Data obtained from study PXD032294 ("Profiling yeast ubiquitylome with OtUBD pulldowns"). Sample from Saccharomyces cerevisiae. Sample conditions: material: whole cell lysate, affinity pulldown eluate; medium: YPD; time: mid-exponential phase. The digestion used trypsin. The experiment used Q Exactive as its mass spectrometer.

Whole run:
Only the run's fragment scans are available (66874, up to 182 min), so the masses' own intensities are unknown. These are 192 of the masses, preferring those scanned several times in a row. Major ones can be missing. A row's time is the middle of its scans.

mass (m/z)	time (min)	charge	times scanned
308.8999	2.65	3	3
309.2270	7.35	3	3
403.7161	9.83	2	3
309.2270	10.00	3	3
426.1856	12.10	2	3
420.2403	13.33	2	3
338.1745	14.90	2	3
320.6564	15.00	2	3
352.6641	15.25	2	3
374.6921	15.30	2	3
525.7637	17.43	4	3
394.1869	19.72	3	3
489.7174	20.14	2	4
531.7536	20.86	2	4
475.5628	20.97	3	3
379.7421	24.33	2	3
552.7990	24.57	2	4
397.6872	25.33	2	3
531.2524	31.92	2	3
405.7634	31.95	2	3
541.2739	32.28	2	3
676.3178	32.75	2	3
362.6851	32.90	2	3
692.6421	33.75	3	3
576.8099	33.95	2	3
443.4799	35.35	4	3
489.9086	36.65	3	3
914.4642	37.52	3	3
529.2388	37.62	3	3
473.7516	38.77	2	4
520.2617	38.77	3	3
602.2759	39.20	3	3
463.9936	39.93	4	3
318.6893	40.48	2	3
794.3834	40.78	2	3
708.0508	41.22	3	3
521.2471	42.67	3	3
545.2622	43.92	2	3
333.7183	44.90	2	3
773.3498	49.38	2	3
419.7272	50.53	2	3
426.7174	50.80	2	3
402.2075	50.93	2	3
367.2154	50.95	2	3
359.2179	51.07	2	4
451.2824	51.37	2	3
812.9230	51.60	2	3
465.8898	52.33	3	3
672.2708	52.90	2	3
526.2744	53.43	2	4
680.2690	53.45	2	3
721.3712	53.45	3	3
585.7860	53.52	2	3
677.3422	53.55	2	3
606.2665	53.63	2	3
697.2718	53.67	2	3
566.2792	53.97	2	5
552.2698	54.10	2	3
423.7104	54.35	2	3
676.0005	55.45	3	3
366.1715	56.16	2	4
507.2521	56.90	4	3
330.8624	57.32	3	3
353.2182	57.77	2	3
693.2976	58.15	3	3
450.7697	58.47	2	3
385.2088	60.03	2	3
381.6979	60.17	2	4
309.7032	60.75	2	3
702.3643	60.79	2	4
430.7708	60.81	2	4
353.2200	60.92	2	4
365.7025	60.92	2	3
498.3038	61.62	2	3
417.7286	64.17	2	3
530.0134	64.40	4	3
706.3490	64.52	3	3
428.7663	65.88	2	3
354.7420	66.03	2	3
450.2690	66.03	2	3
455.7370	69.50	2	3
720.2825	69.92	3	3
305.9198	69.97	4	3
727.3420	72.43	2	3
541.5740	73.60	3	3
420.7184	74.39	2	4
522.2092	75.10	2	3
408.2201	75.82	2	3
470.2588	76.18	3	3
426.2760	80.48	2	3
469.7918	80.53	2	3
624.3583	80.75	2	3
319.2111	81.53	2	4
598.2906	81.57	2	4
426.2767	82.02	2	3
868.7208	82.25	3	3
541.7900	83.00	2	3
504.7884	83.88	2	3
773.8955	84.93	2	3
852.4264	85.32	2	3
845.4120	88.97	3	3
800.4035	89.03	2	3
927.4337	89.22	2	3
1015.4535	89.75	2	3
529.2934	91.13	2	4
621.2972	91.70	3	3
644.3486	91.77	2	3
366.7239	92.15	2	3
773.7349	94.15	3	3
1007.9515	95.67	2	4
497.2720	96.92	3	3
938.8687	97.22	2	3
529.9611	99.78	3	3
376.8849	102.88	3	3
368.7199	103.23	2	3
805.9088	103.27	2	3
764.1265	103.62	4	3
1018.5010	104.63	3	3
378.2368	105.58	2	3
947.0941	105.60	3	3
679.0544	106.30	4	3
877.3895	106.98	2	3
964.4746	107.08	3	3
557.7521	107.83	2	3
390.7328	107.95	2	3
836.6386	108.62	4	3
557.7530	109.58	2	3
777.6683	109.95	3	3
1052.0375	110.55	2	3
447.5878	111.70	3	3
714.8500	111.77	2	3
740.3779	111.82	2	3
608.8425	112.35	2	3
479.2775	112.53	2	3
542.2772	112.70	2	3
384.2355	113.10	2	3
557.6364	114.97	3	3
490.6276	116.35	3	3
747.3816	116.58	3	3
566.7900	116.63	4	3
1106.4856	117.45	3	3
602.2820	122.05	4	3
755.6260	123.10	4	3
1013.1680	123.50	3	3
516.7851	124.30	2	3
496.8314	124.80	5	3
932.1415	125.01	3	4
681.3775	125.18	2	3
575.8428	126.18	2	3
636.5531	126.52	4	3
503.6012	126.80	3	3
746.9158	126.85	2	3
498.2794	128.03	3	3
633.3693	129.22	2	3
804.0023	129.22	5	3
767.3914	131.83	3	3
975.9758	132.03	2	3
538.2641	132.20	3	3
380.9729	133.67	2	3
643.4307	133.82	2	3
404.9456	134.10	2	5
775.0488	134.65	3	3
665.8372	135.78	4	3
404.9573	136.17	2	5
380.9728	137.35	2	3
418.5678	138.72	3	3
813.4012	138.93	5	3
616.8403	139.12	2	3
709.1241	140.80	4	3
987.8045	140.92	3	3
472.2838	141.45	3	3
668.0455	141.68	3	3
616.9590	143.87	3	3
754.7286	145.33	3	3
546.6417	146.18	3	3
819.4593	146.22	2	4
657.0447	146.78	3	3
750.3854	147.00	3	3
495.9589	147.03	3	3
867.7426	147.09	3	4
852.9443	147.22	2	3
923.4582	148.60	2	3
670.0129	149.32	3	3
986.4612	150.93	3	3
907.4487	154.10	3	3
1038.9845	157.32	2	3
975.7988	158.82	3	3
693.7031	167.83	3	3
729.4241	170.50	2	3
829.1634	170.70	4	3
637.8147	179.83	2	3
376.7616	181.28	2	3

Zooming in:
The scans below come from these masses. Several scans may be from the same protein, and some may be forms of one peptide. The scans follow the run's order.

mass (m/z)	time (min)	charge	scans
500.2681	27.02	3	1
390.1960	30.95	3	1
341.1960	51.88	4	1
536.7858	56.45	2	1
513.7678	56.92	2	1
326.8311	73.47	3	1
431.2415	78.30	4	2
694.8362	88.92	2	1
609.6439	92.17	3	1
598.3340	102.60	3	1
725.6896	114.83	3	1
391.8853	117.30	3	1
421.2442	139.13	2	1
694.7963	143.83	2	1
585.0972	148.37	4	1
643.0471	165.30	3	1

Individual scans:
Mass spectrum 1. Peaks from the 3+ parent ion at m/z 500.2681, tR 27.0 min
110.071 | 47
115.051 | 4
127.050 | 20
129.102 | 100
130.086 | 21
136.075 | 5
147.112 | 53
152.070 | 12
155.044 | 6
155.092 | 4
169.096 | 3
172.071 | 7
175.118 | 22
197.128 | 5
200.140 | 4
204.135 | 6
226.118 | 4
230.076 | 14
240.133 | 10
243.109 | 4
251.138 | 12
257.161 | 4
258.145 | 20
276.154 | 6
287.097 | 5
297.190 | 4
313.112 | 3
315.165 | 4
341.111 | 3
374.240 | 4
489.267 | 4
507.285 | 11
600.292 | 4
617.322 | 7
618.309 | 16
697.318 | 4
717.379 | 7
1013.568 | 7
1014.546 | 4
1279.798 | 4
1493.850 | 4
Identified fragments:
| m/z | ion |
|---|---|
| 129.102 | y(1)-H2O |
| 130.086 | y(1)-NH3 |
| 147.112 | y(1) |
| 155.044 | b(2)-NH3 |
| 172.071 | b(2) |
| 257.161 | y(2)-H2O |
| 258.145 | y(2)-NH3 |
| 287.097 | b(3) |
| 297.190 | AKP internal |
| 315.165 | DAK internal |
| 341.111 | b(4)-NH3 |
| 374.240 | y(3) |
| 489.267 | y(4) |
| 507.285 | y(9)++ |
| 600.292 | y(5)-H2O |
| 618.309 | y(5) |
| 717.379 | y(6) |
| 1013.568 | y(9) |
Putative peptide: GNDAKPAKVEDVQK (99%)

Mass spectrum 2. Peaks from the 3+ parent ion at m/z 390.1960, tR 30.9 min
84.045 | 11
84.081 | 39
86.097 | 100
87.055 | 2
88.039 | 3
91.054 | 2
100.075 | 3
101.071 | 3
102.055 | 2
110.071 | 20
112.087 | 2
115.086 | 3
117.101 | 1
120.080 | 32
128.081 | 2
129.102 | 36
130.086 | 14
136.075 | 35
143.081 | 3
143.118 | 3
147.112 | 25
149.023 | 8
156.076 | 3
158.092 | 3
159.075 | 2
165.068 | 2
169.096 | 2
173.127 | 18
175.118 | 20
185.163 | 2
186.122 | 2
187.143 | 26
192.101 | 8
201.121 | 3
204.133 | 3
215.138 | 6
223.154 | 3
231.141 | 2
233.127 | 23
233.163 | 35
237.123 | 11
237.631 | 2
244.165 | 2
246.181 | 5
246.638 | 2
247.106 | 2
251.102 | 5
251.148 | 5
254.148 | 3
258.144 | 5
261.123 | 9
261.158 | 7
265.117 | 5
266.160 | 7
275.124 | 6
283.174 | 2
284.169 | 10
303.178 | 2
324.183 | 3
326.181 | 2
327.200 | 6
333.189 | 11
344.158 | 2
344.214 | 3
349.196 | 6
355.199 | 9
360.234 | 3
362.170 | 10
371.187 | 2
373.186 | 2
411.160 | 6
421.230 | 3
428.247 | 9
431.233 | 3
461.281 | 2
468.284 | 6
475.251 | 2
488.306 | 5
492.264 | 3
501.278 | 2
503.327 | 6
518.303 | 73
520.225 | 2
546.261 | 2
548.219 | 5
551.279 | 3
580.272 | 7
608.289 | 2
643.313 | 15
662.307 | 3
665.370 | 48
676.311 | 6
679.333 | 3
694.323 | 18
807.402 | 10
Identified fragments:
| m/z | ion |
|---|---|
| 84.081 | imm. K-NH3 |
| 86.097 | imm. L/I |
| 88.039 | imm. D |
| 110.071 | imm. H |
| 129.102 | y(1)-H2O |
| 130.086 | y(1)-NH3 |
| 136.075 | imm. Y |
| 147.112 | y(1) |
| 233.127 | a(2) |
| 246.638 | y(4)++ |
| 261.123 | b(2) |
| 266.160 | y(2)-H2O |
| 284.169 | y(2) |
| 344.158 | b(3)-H2O |
| 362.170 | b(3) |
| 411.160 | SDAH internal |
| 421.230 | y(3) |
| 475.251 | b(4) |
| 492.264 | y(4) |
| 676.311 | y(6)-H2O |
| 694.323 | y(6) |
| 807.402 | y(7) |
Putative peptide: PYTLSDAHHK (99%)

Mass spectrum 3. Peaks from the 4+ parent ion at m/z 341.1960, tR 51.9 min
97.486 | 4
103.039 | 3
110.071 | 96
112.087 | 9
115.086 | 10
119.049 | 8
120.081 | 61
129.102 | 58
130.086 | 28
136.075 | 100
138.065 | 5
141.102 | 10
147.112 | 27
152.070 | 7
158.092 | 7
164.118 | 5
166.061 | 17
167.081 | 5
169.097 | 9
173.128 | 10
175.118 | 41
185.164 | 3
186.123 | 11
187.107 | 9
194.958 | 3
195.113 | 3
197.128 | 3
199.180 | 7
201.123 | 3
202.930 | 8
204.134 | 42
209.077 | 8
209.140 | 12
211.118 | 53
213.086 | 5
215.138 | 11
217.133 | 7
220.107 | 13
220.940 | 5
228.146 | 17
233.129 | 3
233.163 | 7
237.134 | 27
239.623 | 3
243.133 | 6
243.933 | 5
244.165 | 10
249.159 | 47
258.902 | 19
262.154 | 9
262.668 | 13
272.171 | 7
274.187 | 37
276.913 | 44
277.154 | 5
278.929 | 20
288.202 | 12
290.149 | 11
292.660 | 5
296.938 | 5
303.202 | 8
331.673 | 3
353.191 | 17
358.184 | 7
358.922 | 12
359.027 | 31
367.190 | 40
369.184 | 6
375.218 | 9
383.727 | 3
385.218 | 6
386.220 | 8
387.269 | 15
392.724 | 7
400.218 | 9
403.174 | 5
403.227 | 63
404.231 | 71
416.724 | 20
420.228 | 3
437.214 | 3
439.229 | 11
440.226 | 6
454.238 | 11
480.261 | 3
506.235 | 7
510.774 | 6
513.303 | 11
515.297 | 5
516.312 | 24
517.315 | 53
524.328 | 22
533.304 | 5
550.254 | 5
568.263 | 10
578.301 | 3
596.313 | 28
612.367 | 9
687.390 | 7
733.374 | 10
Identified fragments:
| m/z | ion |
|---|---|
| 110.071 | imm. H |
| 112.087 | imm. R-NH3 |
| 129.102 | y(1)-H2O |
| 130.086 | y(1)-NH3 |
| 147.112 | y(1) |
| 186.123 | y(2)-H2O |
| 187.107 | y(2)-NH3 |
| 204.134 | y(2) |
| 211.118 | b(2)-NH3 |
| 228.146 | b(2) |
| 290.149 | b(6)-NH3++ |
| 303.202 | y(3) |
| 358.184 | b(7)-H2O++ |
| 367.190 | b(7)++ |
| 369.184 | RPD internal |
| 375.218 | y(7)-NH3++ |
| 383.727 | y(7)++ |
| 400.218 | y(4)-NH3 |
| 416.724 | b(8)++ |
| 440.226 | b(4) |
| 506.235 | PDGVH internal |
| 510.774 | y(10)-NH3++ |
| 513.303 | y(5)-NH3 |
| 578.301 | b(6)-H2O |
| 596.313 | b(6) |
| 612.367 | y(6)-NH3 |
| 733.374 | b(7) |
Putative peptide: ARPDGVHVINVGK (99%)

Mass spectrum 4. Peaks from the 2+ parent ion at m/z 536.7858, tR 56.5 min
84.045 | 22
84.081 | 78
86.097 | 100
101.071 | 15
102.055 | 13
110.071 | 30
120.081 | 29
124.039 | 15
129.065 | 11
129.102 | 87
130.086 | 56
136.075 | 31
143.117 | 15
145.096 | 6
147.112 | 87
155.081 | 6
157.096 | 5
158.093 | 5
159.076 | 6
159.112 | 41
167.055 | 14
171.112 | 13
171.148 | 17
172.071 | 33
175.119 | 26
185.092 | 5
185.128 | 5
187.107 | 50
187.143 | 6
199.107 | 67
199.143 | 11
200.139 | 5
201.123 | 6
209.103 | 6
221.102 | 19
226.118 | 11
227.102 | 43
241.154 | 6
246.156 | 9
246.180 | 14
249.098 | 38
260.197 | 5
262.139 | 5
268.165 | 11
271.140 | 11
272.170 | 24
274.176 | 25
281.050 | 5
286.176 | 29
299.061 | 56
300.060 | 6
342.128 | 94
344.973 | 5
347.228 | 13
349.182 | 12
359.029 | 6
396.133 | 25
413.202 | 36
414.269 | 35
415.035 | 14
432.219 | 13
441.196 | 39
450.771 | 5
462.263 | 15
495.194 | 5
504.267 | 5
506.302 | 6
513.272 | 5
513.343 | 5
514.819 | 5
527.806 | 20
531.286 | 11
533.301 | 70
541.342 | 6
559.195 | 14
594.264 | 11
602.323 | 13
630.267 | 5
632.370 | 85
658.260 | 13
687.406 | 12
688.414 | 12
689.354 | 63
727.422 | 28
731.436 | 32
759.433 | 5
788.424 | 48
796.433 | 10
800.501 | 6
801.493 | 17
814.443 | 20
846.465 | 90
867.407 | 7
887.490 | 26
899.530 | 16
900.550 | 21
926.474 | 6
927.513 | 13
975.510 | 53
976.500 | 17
Identified fragments:
| m/z | ion |
|---|---|
| 84.045 | imm. E-H2O |
| 86.097 | imm. L/I |
| 102.055 | imm. E |
| 158.093 | y(1)-NH3 |
| 175.119 | y(1) |
| 199.107 | a(2) |
| 227.102 | b(2) |
| 342.128 | b(3) |
| 349.182 | y(3) |
| 413.202 | a(4) |
| 441.196 | b(4) |
| 462.263 | y(4) |
| 533.301 | y(5) |
| 632.370 | y(6) |
| 731.436 | y(7) |
| 846.465 | y(8) |
| 975.510 | y(9) |
Putative peptide: PEDVVAISSR (99%)

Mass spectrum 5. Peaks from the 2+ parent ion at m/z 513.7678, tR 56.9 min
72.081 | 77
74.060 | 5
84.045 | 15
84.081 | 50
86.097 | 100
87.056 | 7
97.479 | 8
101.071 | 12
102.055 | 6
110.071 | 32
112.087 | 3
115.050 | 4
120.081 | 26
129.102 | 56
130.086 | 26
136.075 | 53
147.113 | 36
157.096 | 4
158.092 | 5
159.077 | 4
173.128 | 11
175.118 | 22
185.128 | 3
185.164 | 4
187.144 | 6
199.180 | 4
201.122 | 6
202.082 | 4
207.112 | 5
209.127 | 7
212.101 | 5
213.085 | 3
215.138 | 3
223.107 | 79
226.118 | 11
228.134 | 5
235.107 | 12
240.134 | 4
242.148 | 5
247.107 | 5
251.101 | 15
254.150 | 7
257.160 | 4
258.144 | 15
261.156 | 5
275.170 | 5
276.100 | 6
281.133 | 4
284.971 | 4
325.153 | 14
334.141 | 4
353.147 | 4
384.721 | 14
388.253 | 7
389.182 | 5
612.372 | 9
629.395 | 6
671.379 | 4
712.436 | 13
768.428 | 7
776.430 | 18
Identified fragments:
| m/z | ion |
|---|---|
| 84.045 | imm. Q-NH3 |
| 84.081 | imm. K-NH3 |
| 86.097 | imm. L/I |
| 101.071 | imm. Q |
| 129.102 | y(1)-H2O |
| 130.086 | y(1)-NH3 |
| 136.075 | imm. Y |
| 147.113 | y(1) |
| 223.107 | a(2) |
| 242.148 | QI internal |
| 251.101 | b(2) |
| 257.160 | y(2)-H2O |
| 258.144 | y(2)-NH3 |
| 275.170 | y(2) |
| 276.100 | M[Oxidation]Q internal |
| 334.141 | b(3)-CH4SO |
| 388.253 | y(3) |
| 389.182 | M[Oxidation]QI internal |
| 612.372 | y(5)-NH3 |
| 629.395 | y(5) |
| 712.436 | y(6)-CH4SO |
| 776.430 | y(6) |
Putative peptide: SYM[Oxidation]QILQK (99%)

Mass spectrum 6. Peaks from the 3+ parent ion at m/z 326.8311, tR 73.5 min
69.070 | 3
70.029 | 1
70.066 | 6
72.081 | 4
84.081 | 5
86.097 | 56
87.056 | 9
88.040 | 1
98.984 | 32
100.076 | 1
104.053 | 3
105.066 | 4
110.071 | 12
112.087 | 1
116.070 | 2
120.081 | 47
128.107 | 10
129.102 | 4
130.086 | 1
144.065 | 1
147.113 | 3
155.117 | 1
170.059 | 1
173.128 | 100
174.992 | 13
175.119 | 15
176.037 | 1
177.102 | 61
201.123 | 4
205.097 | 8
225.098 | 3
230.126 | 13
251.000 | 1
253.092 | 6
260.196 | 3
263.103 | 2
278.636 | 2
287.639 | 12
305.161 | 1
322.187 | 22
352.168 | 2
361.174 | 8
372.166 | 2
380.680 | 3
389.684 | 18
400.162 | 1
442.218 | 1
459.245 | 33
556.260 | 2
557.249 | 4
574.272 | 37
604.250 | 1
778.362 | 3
Identified fragments:
| m/z | ion |
|---|---|
| 86.097 | imm. L/I |
| 88.040 | imm. D |
| 110.071 | imm. H |
| 112.087 | imm. R-NH3 |
| 120.081 | imm. F |
| 173.128 | a(2) |
| 175.119 | y(1) |
| 177.102 | GF-CO internal |
| 201.123 | b(2) |
| 205.097 | GF internal |
| 225.098 | DH-CO internal |
| 230.126 | y(3)++ |
| 253.092 | DH internal |
| 263.103 | FD internal |
| 278.636 | y(4)-H2O++ |
| 287.639 | y(4)++ |
| 305.161 | y(2)-NH3 |
| 322.187 | y(2) |
| 352.168 | y(5)-H2O++ |
| 361.174 | y(5)++ |
| 380.680 | y(6)-H2O++ |
| 389.684 | y(6)++ |
| 400.162 | FDH internal |
| 442.218 | y(3)-NH3 |
| 459.245 | y(3) |
| 556.260 | y(4)-H2O |
| 557.249 | y(4)-NH3 |
| 574.272 | y(4) |
| 778.362 | y(6) |
Putative peptide: SIGFDHFR (99%)

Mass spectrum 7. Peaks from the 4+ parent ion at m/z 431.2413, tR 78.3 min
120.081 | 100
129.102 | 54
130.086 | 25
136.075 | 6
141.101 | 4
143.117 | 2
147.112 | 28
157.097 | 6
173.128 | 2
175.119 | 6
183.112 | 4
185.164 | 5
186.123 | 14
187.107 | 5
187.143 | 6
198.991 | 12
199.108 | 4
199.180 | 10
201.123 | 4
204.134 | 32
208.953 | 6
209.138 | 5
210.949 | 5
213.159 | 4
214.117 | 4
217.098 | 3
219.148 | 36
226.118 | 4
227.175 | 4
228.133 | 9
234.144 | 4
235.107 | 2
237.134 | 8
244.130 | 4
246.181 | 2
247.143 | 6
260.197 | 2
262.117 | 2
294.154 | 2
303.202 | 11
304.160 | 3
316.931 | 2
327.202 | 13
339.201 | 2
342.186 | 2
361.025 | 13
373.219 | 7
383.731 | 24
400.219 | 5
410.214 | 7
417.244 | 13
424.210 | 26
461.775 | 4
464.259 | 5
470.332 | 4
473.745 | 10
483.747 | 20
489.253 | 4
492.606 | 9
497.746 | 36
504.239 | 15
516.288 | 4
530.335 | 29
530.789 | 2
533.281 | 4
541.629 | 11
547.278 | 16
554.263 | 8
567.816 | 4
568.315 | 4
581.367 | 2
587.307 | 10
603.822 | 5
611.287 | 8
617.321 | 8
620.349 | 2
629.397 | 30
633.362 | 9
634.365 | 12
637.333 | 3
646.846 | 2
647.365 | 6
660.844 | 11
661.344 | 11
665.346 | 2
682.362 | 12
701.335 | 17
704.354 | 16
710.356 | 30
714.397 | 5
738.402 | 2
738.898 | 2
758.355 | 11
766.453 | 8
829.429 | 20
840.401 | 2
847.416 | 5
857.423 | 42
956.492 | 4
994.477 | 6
Against scan 3, this peptide measures about 360.18 Da heavier. Recurring here: scan 3's y(1), y(2), y(3) and y(7)++. Shifted by that mass, divided by the ion's charge: that scan's b(6) to 956.492 (b(9) here), b(7)++ to 547.278 (b(10)++ here).
Identified fragments:
| m/z | ion |
|---|---|
| 120.081 | imm. F |
| 129.102 | y(1)-H2O |
| 130.086 | y(1)-NH3 |
| 147.112 | y(1) |
| 157.097 | GV internal |
| 185.164 | VI-CO internal |
| 186.123 | y(2)-H2O |
| 187.107 | y(2)-NH3 |
| 204.134 | y(2) |
| 209.138 | VH-CO internal |
| 213.159 | VI internal |
| 214.117 | NV internal |
| 219.148 | a(2) |
| 228.133 | IN internal |
| 237.134 | VH internal |
| 247.143 | b(2) |
| 262.117 | FN internal |
| 294.154 | GVH internal |
| 303.202 | y(3) |
| 327.202 | VIN internal |
| 342.186 | NAR internal |
| 383.731 | y(7)++ |
| 400.219 | y(4)-NH3 |
| 417.244 | y(4) |
| 461.775 | y(9)++ |
| 464.259 | HVIN internal |
| 489.253 | FNAR internal |
| 492.606 | y(14)+++ |
| 541.629 | y(15)+++ |
| 547.278 | b(10)++ |
| 567.816 | y(11)++ |
| 568.315 | y(11)++ isotope |
| 629.397 | y(6) |
| 738.402 | y(14)++ |
| 738.898 | y(14)++ isotope |
| 766.453 | y(7) |
| 829.429 | a(8) |
| 840.401 | b(8)-NH3 |
| 857.423 | b(8) |
| 956.492 | b(9) |
Putative peptide: VFNARPDGVHVINVGK (99%)

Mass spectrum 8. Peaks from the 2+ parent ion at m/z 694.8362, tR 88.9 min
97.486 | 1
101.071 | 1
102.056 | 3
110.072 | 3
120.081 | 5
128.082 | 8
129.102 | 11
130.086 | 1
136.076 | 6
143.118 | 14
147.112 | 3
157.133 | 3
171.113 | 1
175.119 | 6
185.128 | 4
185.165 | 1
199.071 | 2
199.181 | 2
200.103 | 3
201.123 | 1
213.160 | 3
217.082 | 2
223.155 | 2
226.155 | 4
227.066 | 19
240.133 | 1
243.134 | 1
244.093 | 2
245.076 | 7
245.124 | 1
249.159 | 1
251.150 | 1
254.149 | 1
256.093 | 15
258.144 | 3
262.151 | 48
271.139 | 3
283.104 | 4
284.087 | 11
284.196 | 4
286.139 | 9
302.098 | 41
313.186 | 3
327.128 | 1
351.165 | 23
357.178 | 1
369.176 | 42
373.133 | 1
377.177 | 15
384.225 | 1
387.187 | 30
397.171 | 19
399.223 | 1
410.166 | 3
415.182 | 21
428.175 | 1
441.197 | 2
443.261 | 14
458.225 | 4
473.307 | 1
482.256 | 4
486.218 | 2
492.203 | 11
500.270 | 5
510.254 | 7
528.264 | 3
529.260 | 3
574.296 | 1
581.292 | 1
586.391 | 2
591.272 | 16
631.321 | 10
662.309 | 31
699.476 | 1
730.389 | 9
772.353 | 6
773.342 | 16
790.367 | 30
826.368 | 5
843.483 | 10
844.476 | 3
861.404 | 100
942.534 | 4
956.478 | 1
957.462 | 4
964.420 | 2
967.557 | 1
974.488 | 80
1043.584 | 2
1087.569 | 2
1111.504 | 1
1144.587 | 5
Identified fragments:
| m/z | ion |
|---|---|
| 101.071 | imm. Q |
| 102.056 | a(1) |
| 143.118 | GI-CO internal |
| 157.133 | IA-CO internal |
| 171.113 | GI internal |
| 175.119 | y(1) |
| 185.128 | IA internal |
| 200.103 | AQ internal |
| 217.082 | a(2) |
| 227.066 | b(2)-H2O |
| 245.076 | b(2) |
| 245.124 | y(2)-NH3 |
| 262.151 | y(2) |
| 271.139 | AQA internal |
| 284.087 | b(3)-H2O |
| 284.196 | GII internal |
| 286.139 | DGI internal |
| 302.098 | b(3) |
| 313.186 | IAQ internal |
| 377.177 | y(3) |
| 384.225 | IAQA internal |
| 387.187 | a(4) |
| 397.171 | b(4)-H2O |
| 399.223 | DGII internal |
| 415.182 | b(4) |
| 492.203 | y(4) |
| 500.270 | a(5) |
| 510.254 | b(5)-H2O |
| 528.264 | b(5) |
| 581.292 | b(6)-H2O |
| 591.272 | y(5) |
| 662.309 | y(6) |
| 772.353 | y(7)-H2O |
| 773.342 | y(7)-NH3 |
| 790.367 | y(7) |
| 861.404 | y(8) |
| 956.478 | y(9)-H2O |
| 957.462 | y(9)-NH3 |
| 974.488 | y(9) |
| 1087.569 | y(10) |
| 1144.587 | y(11) |
Putative peptide: EDGIIAQAVDDSR (99%)

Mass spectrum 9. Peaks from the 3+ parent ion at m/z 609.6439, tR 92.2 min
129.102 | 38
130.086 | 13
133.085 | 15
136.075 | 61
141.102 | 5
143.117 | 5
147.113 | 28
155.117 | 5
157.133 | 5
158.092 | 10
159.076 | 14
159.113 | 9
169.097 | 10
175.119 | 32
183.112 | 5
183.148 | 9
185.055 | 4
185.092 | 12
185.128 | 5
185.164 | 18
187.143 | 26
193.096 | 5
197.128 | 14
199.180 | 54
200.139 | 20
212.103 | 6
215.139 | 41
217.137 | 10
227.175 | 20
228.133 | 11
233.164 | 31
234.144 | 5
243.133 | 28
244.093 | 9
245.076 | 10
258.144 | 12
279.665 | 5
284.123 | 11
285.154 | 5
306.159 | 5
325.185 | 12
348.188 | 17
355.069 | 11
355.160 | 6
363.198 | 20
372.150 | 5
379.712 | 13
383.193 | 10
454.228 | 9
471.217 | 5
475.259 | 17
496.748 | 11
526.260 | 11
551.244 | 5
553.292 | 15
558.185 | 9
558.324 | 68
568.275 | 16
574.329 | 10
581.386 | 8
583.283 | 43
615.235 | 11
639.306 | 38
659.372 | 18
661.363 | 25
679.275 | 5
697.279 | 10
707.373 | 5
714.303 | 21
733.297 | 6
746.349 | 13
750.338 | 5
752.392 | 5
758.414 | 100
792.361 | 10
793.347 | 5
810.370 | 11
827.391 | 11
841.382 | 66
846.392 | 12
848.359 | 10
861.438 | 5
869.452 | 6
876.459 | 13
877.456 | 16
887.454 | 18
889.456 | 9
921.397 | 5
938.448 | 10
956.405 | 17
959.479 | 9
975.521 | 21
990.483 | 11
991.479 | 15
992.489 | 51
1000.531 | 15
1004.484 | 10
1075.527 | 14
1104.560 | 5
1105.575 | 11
Identified fragments:
| m/z | ion |
|---|---|
| 129.102 | y(1)-H2O |
| 130.086 | y(1)-NH3 |
| 141.102 | a(2) |
| 147.113 | y(1) |
| 169.097 | b(2) |
| 234.144 | y(2) |
| 279.665 | y(5)++ |
| 348.188 | y(3) |
| 355.160 | b(4) |
| 454.228 | b(5) |
| 551.244 | b(6)-NH3 |
| 558.324 | y(5) |
| 568.275 | b(6) |
| 639.306 | b(7) |
| 659.372 | y(6) |
| 752.392 | b(8) |
| 889.456 | y(8) |
| 938.448 | b(10) |
| 1004.484 | y(9) |
| 1075.527 | y(10) |
Putative peptide: APADVNAIADETTPLNSK (99%)

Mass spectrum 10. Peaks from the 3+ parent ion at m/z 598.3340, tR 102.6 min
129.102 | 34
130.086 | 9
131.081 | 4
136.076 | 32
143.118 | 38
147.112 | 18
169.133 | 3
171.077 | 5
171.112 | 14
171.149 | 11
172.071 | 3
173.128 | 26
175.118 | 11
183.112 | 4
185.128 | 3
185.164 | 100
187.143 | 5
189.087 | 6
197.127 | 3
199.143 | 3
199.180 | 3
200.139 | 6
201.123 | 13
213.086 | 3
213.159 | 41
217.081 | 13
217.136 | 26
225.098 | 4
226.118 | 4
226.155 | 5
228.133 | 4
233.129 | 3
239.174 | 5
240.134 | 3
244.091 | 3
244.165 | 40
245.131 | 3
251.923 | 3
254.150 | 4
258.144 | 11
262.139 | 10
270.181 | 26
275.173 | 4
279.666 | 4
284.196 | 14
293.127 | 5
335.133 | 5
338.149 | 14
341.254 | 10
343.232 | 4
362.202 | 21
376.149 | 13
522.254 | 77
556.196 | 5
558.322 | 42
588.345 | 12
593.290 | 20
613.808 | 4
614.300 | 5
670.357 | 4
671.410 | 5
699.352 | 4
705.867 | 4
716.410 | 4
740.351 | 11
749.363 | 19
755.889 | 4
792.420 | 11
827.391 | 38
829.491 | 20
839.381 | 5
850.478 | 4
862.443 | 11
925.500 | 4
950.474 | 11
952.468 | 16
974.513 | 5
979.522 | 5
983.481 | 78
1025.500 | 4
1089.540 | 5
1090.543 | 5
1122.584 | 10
Identified fragments:
| m/z | ion |
|---|---|
| 129.102 | y(1)-H2O |
| 130.086 | y(1)-NH3 |
| 143.118 | a(2) |
| 147.112 | y(1) |
| 171.112 | b(2) |
| 258.144 | y(2)-NH3 |
| 275.173 | y(2) |
| 279.666 | y(5)++ |
| 284.196 | b(3) |
| 362.202 | y(3) |
| 558.322 | y(5) |
| 613.808 | y(11)++ |
| 670.357 | y(12)++ |
| 671.410 | y(6) |
| 705.867 | y(13)++ |
| 716.410 | b(14)++ |
| 974.513 | y(9) |
| 1089.540 | y(10) |
| 1090.543 | y(10) isotope |
| 1122.584 | b(11) |
Putative peptide: GLIVALHDSTDIPVSQK (99%)
Another precursor seems to contribute: VIGVSFAPYDK, charge 2, m/z 598.32; its peaks: b(2) 213.159, y(2) 262.139, b(3) 270.181, y(4) 522.254, y(5) 593.290, y(7) 827.391, y(9) 983.481

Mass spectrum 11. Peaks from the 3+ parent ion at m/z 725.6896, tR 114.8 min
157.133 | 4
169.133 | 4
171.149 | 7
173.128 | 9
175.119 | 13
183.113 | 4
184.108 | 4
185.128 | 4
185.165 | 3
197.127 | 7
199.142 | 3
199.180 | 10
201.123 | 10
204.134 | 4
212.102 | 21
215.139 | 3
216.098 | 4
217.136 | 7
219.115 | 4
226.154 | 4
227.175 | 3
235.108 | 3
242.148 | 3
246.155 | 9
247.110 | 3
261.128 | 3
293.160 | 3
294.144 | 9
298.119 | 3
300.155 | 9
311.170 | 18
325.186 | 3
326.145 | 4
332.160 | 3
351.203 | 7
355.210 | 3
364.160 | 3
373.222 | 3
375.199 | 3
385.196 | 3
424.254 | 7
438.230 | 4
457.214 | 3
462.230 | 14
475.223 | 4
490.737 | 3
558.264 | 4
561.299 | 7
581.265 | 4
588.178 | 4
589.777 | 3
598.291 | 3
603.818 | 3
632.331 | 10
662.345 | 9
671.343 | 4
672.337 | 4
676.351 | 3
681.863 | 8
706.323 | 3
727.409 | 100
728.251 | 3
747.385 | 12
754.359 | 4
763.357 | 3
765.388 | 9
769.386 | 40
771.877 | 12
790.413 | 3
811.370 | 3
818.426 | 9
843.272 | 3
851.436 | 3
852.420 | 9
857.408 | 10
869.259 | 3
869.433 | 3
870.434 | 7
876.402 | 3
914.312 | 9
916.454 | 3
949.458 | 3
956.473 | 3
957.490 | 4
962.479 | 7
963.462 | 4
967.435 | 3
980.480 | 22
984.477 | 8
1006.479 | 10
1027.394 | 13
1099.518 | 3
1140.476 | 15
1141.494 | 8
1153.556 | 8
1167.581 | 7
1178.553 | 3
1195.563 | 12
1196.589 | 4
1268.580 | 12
Identified fragments:
| m/z | ion |
|---|---|
| 204.134 | y(2) |
| 226.154 | b(2) |
| 293.160 | y(5)++ |
| 326.145 | PNN internal |
| 332.160 | PFS internal |
| 351.203 | y(3) |
| 355.210 | b(3)-H2O |
| 373.222 | b(3) |
| 385.196 | y(7)++ |
| 438.230 | y(4) |
| 490.737 | b(9)++ |
| 589.777 | y(11)-NH3++ |
| 598.291 | y(11)++ |
| 672.337 | y(6) |
| 747.385 | b(7)-H2O |
| 765.388 | b(7) |
| 769.386 | y(7) |
| 852.420 | b(8) |
| 870.434 | y(8) |
| 962.479 | b(9)-H2O |
| 963.462 | b(9)-NH3 |
| 967.435 | y(9)-NH3 |
| 980.480 | b(9) |
| 984.477 | y(9) |
| 1178.553 | y(11)-NH3 |
| 1195.563 | y(11) |
Putative peptide: KPFSFGTSQPNNTPSFSFGK (99%)

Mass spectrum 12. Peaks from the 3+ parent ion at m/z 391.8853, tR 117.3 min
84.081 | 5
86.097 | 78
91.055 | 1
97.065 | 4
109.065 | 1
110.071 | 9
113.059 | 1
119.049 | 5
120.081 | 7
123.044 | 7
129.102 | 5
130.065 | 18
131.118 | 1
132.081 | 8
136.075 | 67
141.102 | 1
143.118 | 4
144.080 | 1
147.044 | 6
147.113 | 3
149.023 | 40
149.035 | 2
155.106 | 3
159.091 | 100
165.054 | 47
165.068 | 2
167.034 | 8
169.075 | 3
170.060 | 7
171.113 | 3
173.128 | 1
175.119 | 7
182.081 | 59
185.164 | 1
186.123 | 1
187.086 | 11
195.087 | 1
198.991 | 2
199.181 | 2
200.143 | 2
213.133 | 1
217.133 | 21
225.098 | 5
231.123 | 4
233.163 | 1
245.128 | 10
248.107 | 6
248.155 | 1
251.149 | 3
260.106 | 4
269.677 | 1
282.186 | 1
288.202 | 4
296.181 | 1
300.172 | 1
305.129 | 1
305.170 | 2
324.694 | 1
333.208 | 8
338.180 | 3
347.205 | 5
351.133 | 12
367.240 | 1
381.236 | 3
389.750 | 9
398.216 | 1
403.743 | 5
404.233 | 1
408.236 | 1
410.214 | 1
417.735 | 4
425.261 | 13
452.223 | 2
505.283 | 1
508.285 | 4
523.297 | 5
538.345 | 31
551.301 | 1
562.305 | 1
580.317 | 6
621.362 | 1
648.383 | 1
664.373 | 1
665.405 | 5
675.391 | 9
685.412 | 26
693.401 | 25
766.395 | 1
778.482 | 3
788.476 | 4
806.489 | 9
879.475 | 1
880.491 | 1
Identified fragments:
| m/z | ion |
|---|---|
| 84.081 | imm. K-NH3 |
| 86.097 | imm. L/I |
| 110.071 | imm. H |
| 136.075 | imm. Y |
| 143.118 | IG-CO internal |
| 159.091 | imm. W |
| 171.113 | IG internal |
| 182.081 | y(1) |
| 186.123 | b(2) |
| 225.098 | HS internal |
| 300.172 | IW internal |
| 305.170 | b(3)-H2O |
| 338.180 | HSI internal |
| 347.205 | b(7)++ |
| 403.743 | b(8)++ |
| 410.214 | b(4) |
| 505.283 | b(5)-H2O |
| 523.297 | b(5) |
| 562.305 | b(6)-H2O |
| 580.317 | b(6) |
| 665.405 | a(7) |
| 675.391 | b(7)-H2O |
| 693.401 | b(7) |
| 788.476 | b(8)-H2O |
| 806.489 | b(8) |
Putative peptide: GKHSIGLIWY (99%)

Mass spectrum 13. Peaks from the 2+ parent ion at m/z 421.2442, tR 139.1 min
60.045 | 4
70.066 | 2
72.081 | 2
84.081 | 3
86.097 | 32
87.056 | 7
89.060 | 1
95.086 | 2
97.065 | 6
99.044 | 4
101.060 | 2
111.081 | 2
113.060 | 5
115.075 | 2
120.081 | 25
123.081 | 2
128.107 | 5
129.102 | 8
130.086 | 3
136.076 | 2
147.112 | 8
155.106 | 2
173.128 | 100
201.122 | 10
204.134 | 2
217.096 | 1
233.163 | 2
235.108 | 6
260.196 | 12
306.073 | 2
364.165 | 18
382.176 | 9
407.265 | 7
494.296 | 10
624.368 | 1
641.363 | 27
Identified fragments:
| m/z | ion |
|---|---|
| 60.045 | a(1) |
| 84.081 | imm. K-NH3 |
| 86.097 | imm. L/I |
| 120.081 | imm. F |
| 129.102 | y(1)-H2O |
| 130.086 | y(1)-NH3 |
| 147.112 | y(1) |
| 173.128 | a(2) |
| 201.122 | b(2) |
| 217.096 | FS-H2O internal |
| 235.108 | FS internal |
| 260.196 | y(2) |
| 364.165 | FSF-H2O internal |
| 382.176 | FSF internal |
| 407.265 | y(3) |
| 494.296 | y(4) |
| 641.363 | y(5) |
Putative peptide: SIFSFLK (99%)

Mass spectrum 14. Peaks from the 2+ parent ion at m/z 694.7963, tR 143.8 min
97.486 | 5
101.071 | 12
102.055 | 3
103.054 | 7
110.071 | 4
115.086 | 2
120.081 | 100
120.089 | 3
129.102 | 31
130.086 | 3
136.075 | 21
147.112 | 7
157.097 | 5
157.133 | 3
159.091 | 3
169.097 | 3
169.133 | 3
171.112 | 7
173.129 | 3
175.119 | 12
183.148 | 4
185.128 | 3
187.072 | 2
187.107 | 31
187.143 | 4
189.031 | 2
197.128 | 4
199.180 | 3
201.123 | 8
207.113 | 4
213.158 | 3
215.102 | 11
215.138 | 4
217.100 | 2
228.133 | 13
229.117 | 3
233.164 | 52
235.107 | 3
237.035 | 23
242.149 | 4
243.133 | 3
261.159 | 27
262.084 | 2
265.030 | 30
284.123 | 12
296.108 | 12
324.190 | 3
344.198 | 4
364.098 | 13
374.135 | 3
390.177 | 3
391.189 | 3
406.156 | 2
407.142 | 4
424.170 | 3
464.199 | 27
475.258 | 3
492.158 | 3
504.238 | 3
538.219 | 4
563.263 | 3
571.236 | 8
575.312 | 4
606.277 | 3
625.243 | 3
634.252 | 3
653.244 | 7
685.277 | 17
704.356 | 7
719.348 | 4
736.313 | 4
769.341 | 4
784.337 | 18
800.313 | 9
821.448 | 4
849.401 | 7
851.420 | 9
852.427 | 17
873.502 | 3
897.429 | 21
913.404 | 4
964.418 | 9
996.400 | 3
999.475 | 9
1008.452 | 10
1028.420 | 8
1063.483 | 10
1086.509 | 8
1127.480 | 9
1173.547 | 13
Identified fragments:
| m/z | ion |
|---|---|
| 101.071 | imm. Q |
| 120.081 | imm. F |
| 129.102 | y(1)-H2O |
| 130.086 | y(1)-NH3 |
| 147.112 | y(1) |
| 237.035 | a(2) |
| 265.030 | b(2) |
| 296.108 | y(2) |
| 364.098 | b(3) |
| 390.177 | NFQ internal |
| 406.156 | y(3)-H2O |
| 407.142 | y(3)-NH3 |
| 424.170 | y(3) |
| 492.158 | b(4) |
| 571.236 | y(4) |
| 685.277 | y(5) |
| 897.429 | y(7) |
| 1008.452 | y(8)-NH3 |
Putative peptide: DC[Methylthio]VQLVNFQC[Methylthio]K (99%)
Another precursor seems to contribute: FLVDIFDM[Oxidation]DEK, charge 2, m/z 694.32; its peaks: b(2) 261.159, y(4) 538.219, y(5) 653.244, y(6) 800.313, y(8) 1028.420

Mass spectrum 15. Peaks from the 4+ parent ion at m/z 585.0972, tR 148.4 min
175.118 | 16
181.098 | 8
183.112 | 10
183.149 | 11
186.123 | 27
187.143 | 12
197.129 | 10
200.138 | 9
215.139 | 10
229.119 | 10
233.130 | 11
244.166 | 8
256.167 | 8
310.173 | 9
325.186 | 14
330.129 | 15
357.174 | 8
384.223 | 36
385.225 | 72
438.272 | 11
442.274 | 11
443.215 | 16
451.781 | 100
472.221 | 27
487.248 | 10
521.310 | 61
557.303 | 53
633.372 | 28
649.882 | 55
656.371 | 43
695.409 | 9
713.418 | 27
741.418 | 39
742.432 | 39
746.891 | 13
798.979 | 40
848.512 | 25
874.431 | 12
Identified fragments:
| m/z | ion |
|---|---|
| 175.118 | y(1) |
| 183.112 | b(2)-NH3 |
| 186.123 | GK internal |
| 200.138 | b(2) |
| 229.119 | DL internal |
| 330.129 | VDD internal |
| 443.215 | VDDL internal |
| 451.781 | y(7)++ |
| 633.372 | y(5) |
| 649.882 | y(11)++ |
| 713.418 | y(19)+++ |
| 741.418 | b(7) |
| 742.432 | y(13)++ |
| 798.979 | y(14)++ |
| 848.512 | y(15)++ |
Putative peptide: AKVDDLVLGKPLADLRPLFTR (90%)
Another precursor seems to contribute: VTMGVITGDILVDGIPR, charge 3, m/z 585.99; its peaks: y(4) 442.274, y(5) 557.303, y(6) 656.371, b(9) 874.431

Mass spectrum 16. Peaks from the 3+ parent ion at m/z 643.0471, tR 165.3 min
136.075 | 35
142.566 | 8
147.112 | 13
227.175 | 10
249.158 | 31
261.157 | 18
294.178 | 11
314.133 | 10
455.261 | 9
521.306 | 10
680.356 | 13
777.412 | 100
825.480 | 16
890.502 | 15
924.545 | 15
Identified fragments:
| m/z | ion |
|---|---|
| 147.112 | y(1) |
| 227.175 | IL internal |
| 294.178 | y(2) |
| 314.133 | PSE internal |
| 455.261 | b(5) |
| 680.356 | y(6) |
| 777.412 | y(7) |
| 825.480 | b(9) |
| 890.502 | y(8) |
| 924.545 | b(10) |
Putative peptide: VGINAVLSAVILPSEVAFK (90%)

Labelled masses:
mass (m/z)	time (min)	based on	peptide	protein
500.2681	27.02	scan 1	GNDAKPAKVEDVQK	NUP2
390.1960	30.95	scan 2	PYTLSDAHHK	SHM2
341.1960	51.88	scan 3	ARPDGVHVINVGK	RPS0B (or a close relative)
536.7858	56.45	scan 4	PEDVVAISSR	RPS0B (or a close relative)
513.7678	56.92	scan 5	SYM[Oxidation]QILQK	SMF3
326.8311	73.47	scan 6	SIGFDHFR	CAF16
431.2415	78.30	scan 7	VFNARPDGVHVINVGK	RPS0B (or a close relative)
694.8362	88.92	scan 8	EDGIIAQAVDDSR	POL30
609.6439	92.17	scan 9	APADVNAIADETTPLNSK	SMF3
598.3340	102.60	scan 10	GLIVALHDSTDIPVSQK	ISN1
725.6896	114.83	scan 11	KPFSFGTSQPNNTPSFSFGK	NUP2
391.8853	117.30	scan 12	GKHSIGLIWY	RPS0B (or a close relative)
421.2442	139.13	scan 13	SIFSFLK	BNI4
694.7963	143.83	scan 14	DC[Methylthio]VQLVNFQC[Methylthio]K	POL30
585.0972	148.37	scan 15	AKVDDLVLGKPLADLRPLFTR	NUP2
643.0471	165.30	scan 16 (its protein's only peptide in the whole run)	VGINAVLSAVILPSEVAFK	TCM62 (rests on one peptide)

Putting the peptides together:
- Scans 1, 11 and 15: 3 peptides of Nucleoporin NUP2 (NUP2, P32499). These scans cover residues 102-122, 146-159 and 509-528 of its 720 residues.
- Scans 3, 4, 7 and 12: 4 peptides of Small ribosomal subunit protein uS2B (RPS0B, P46654). These scans cover residues 37-52, 70-79 and 166-175 of its 252 residues. Each could also come from a close relative.
- Scans 5 and 9: 2 peptides of Iron transporter SMF3 (SMF3, Q12078). These scans cover residues 3-10 and 413-430 of its 473 residues.
- Scans 8 and 14: 2 peptides of Proliferating cell nuclear antigen (POL30, P15873). These scans cover residues 21-44 of its 258 residues.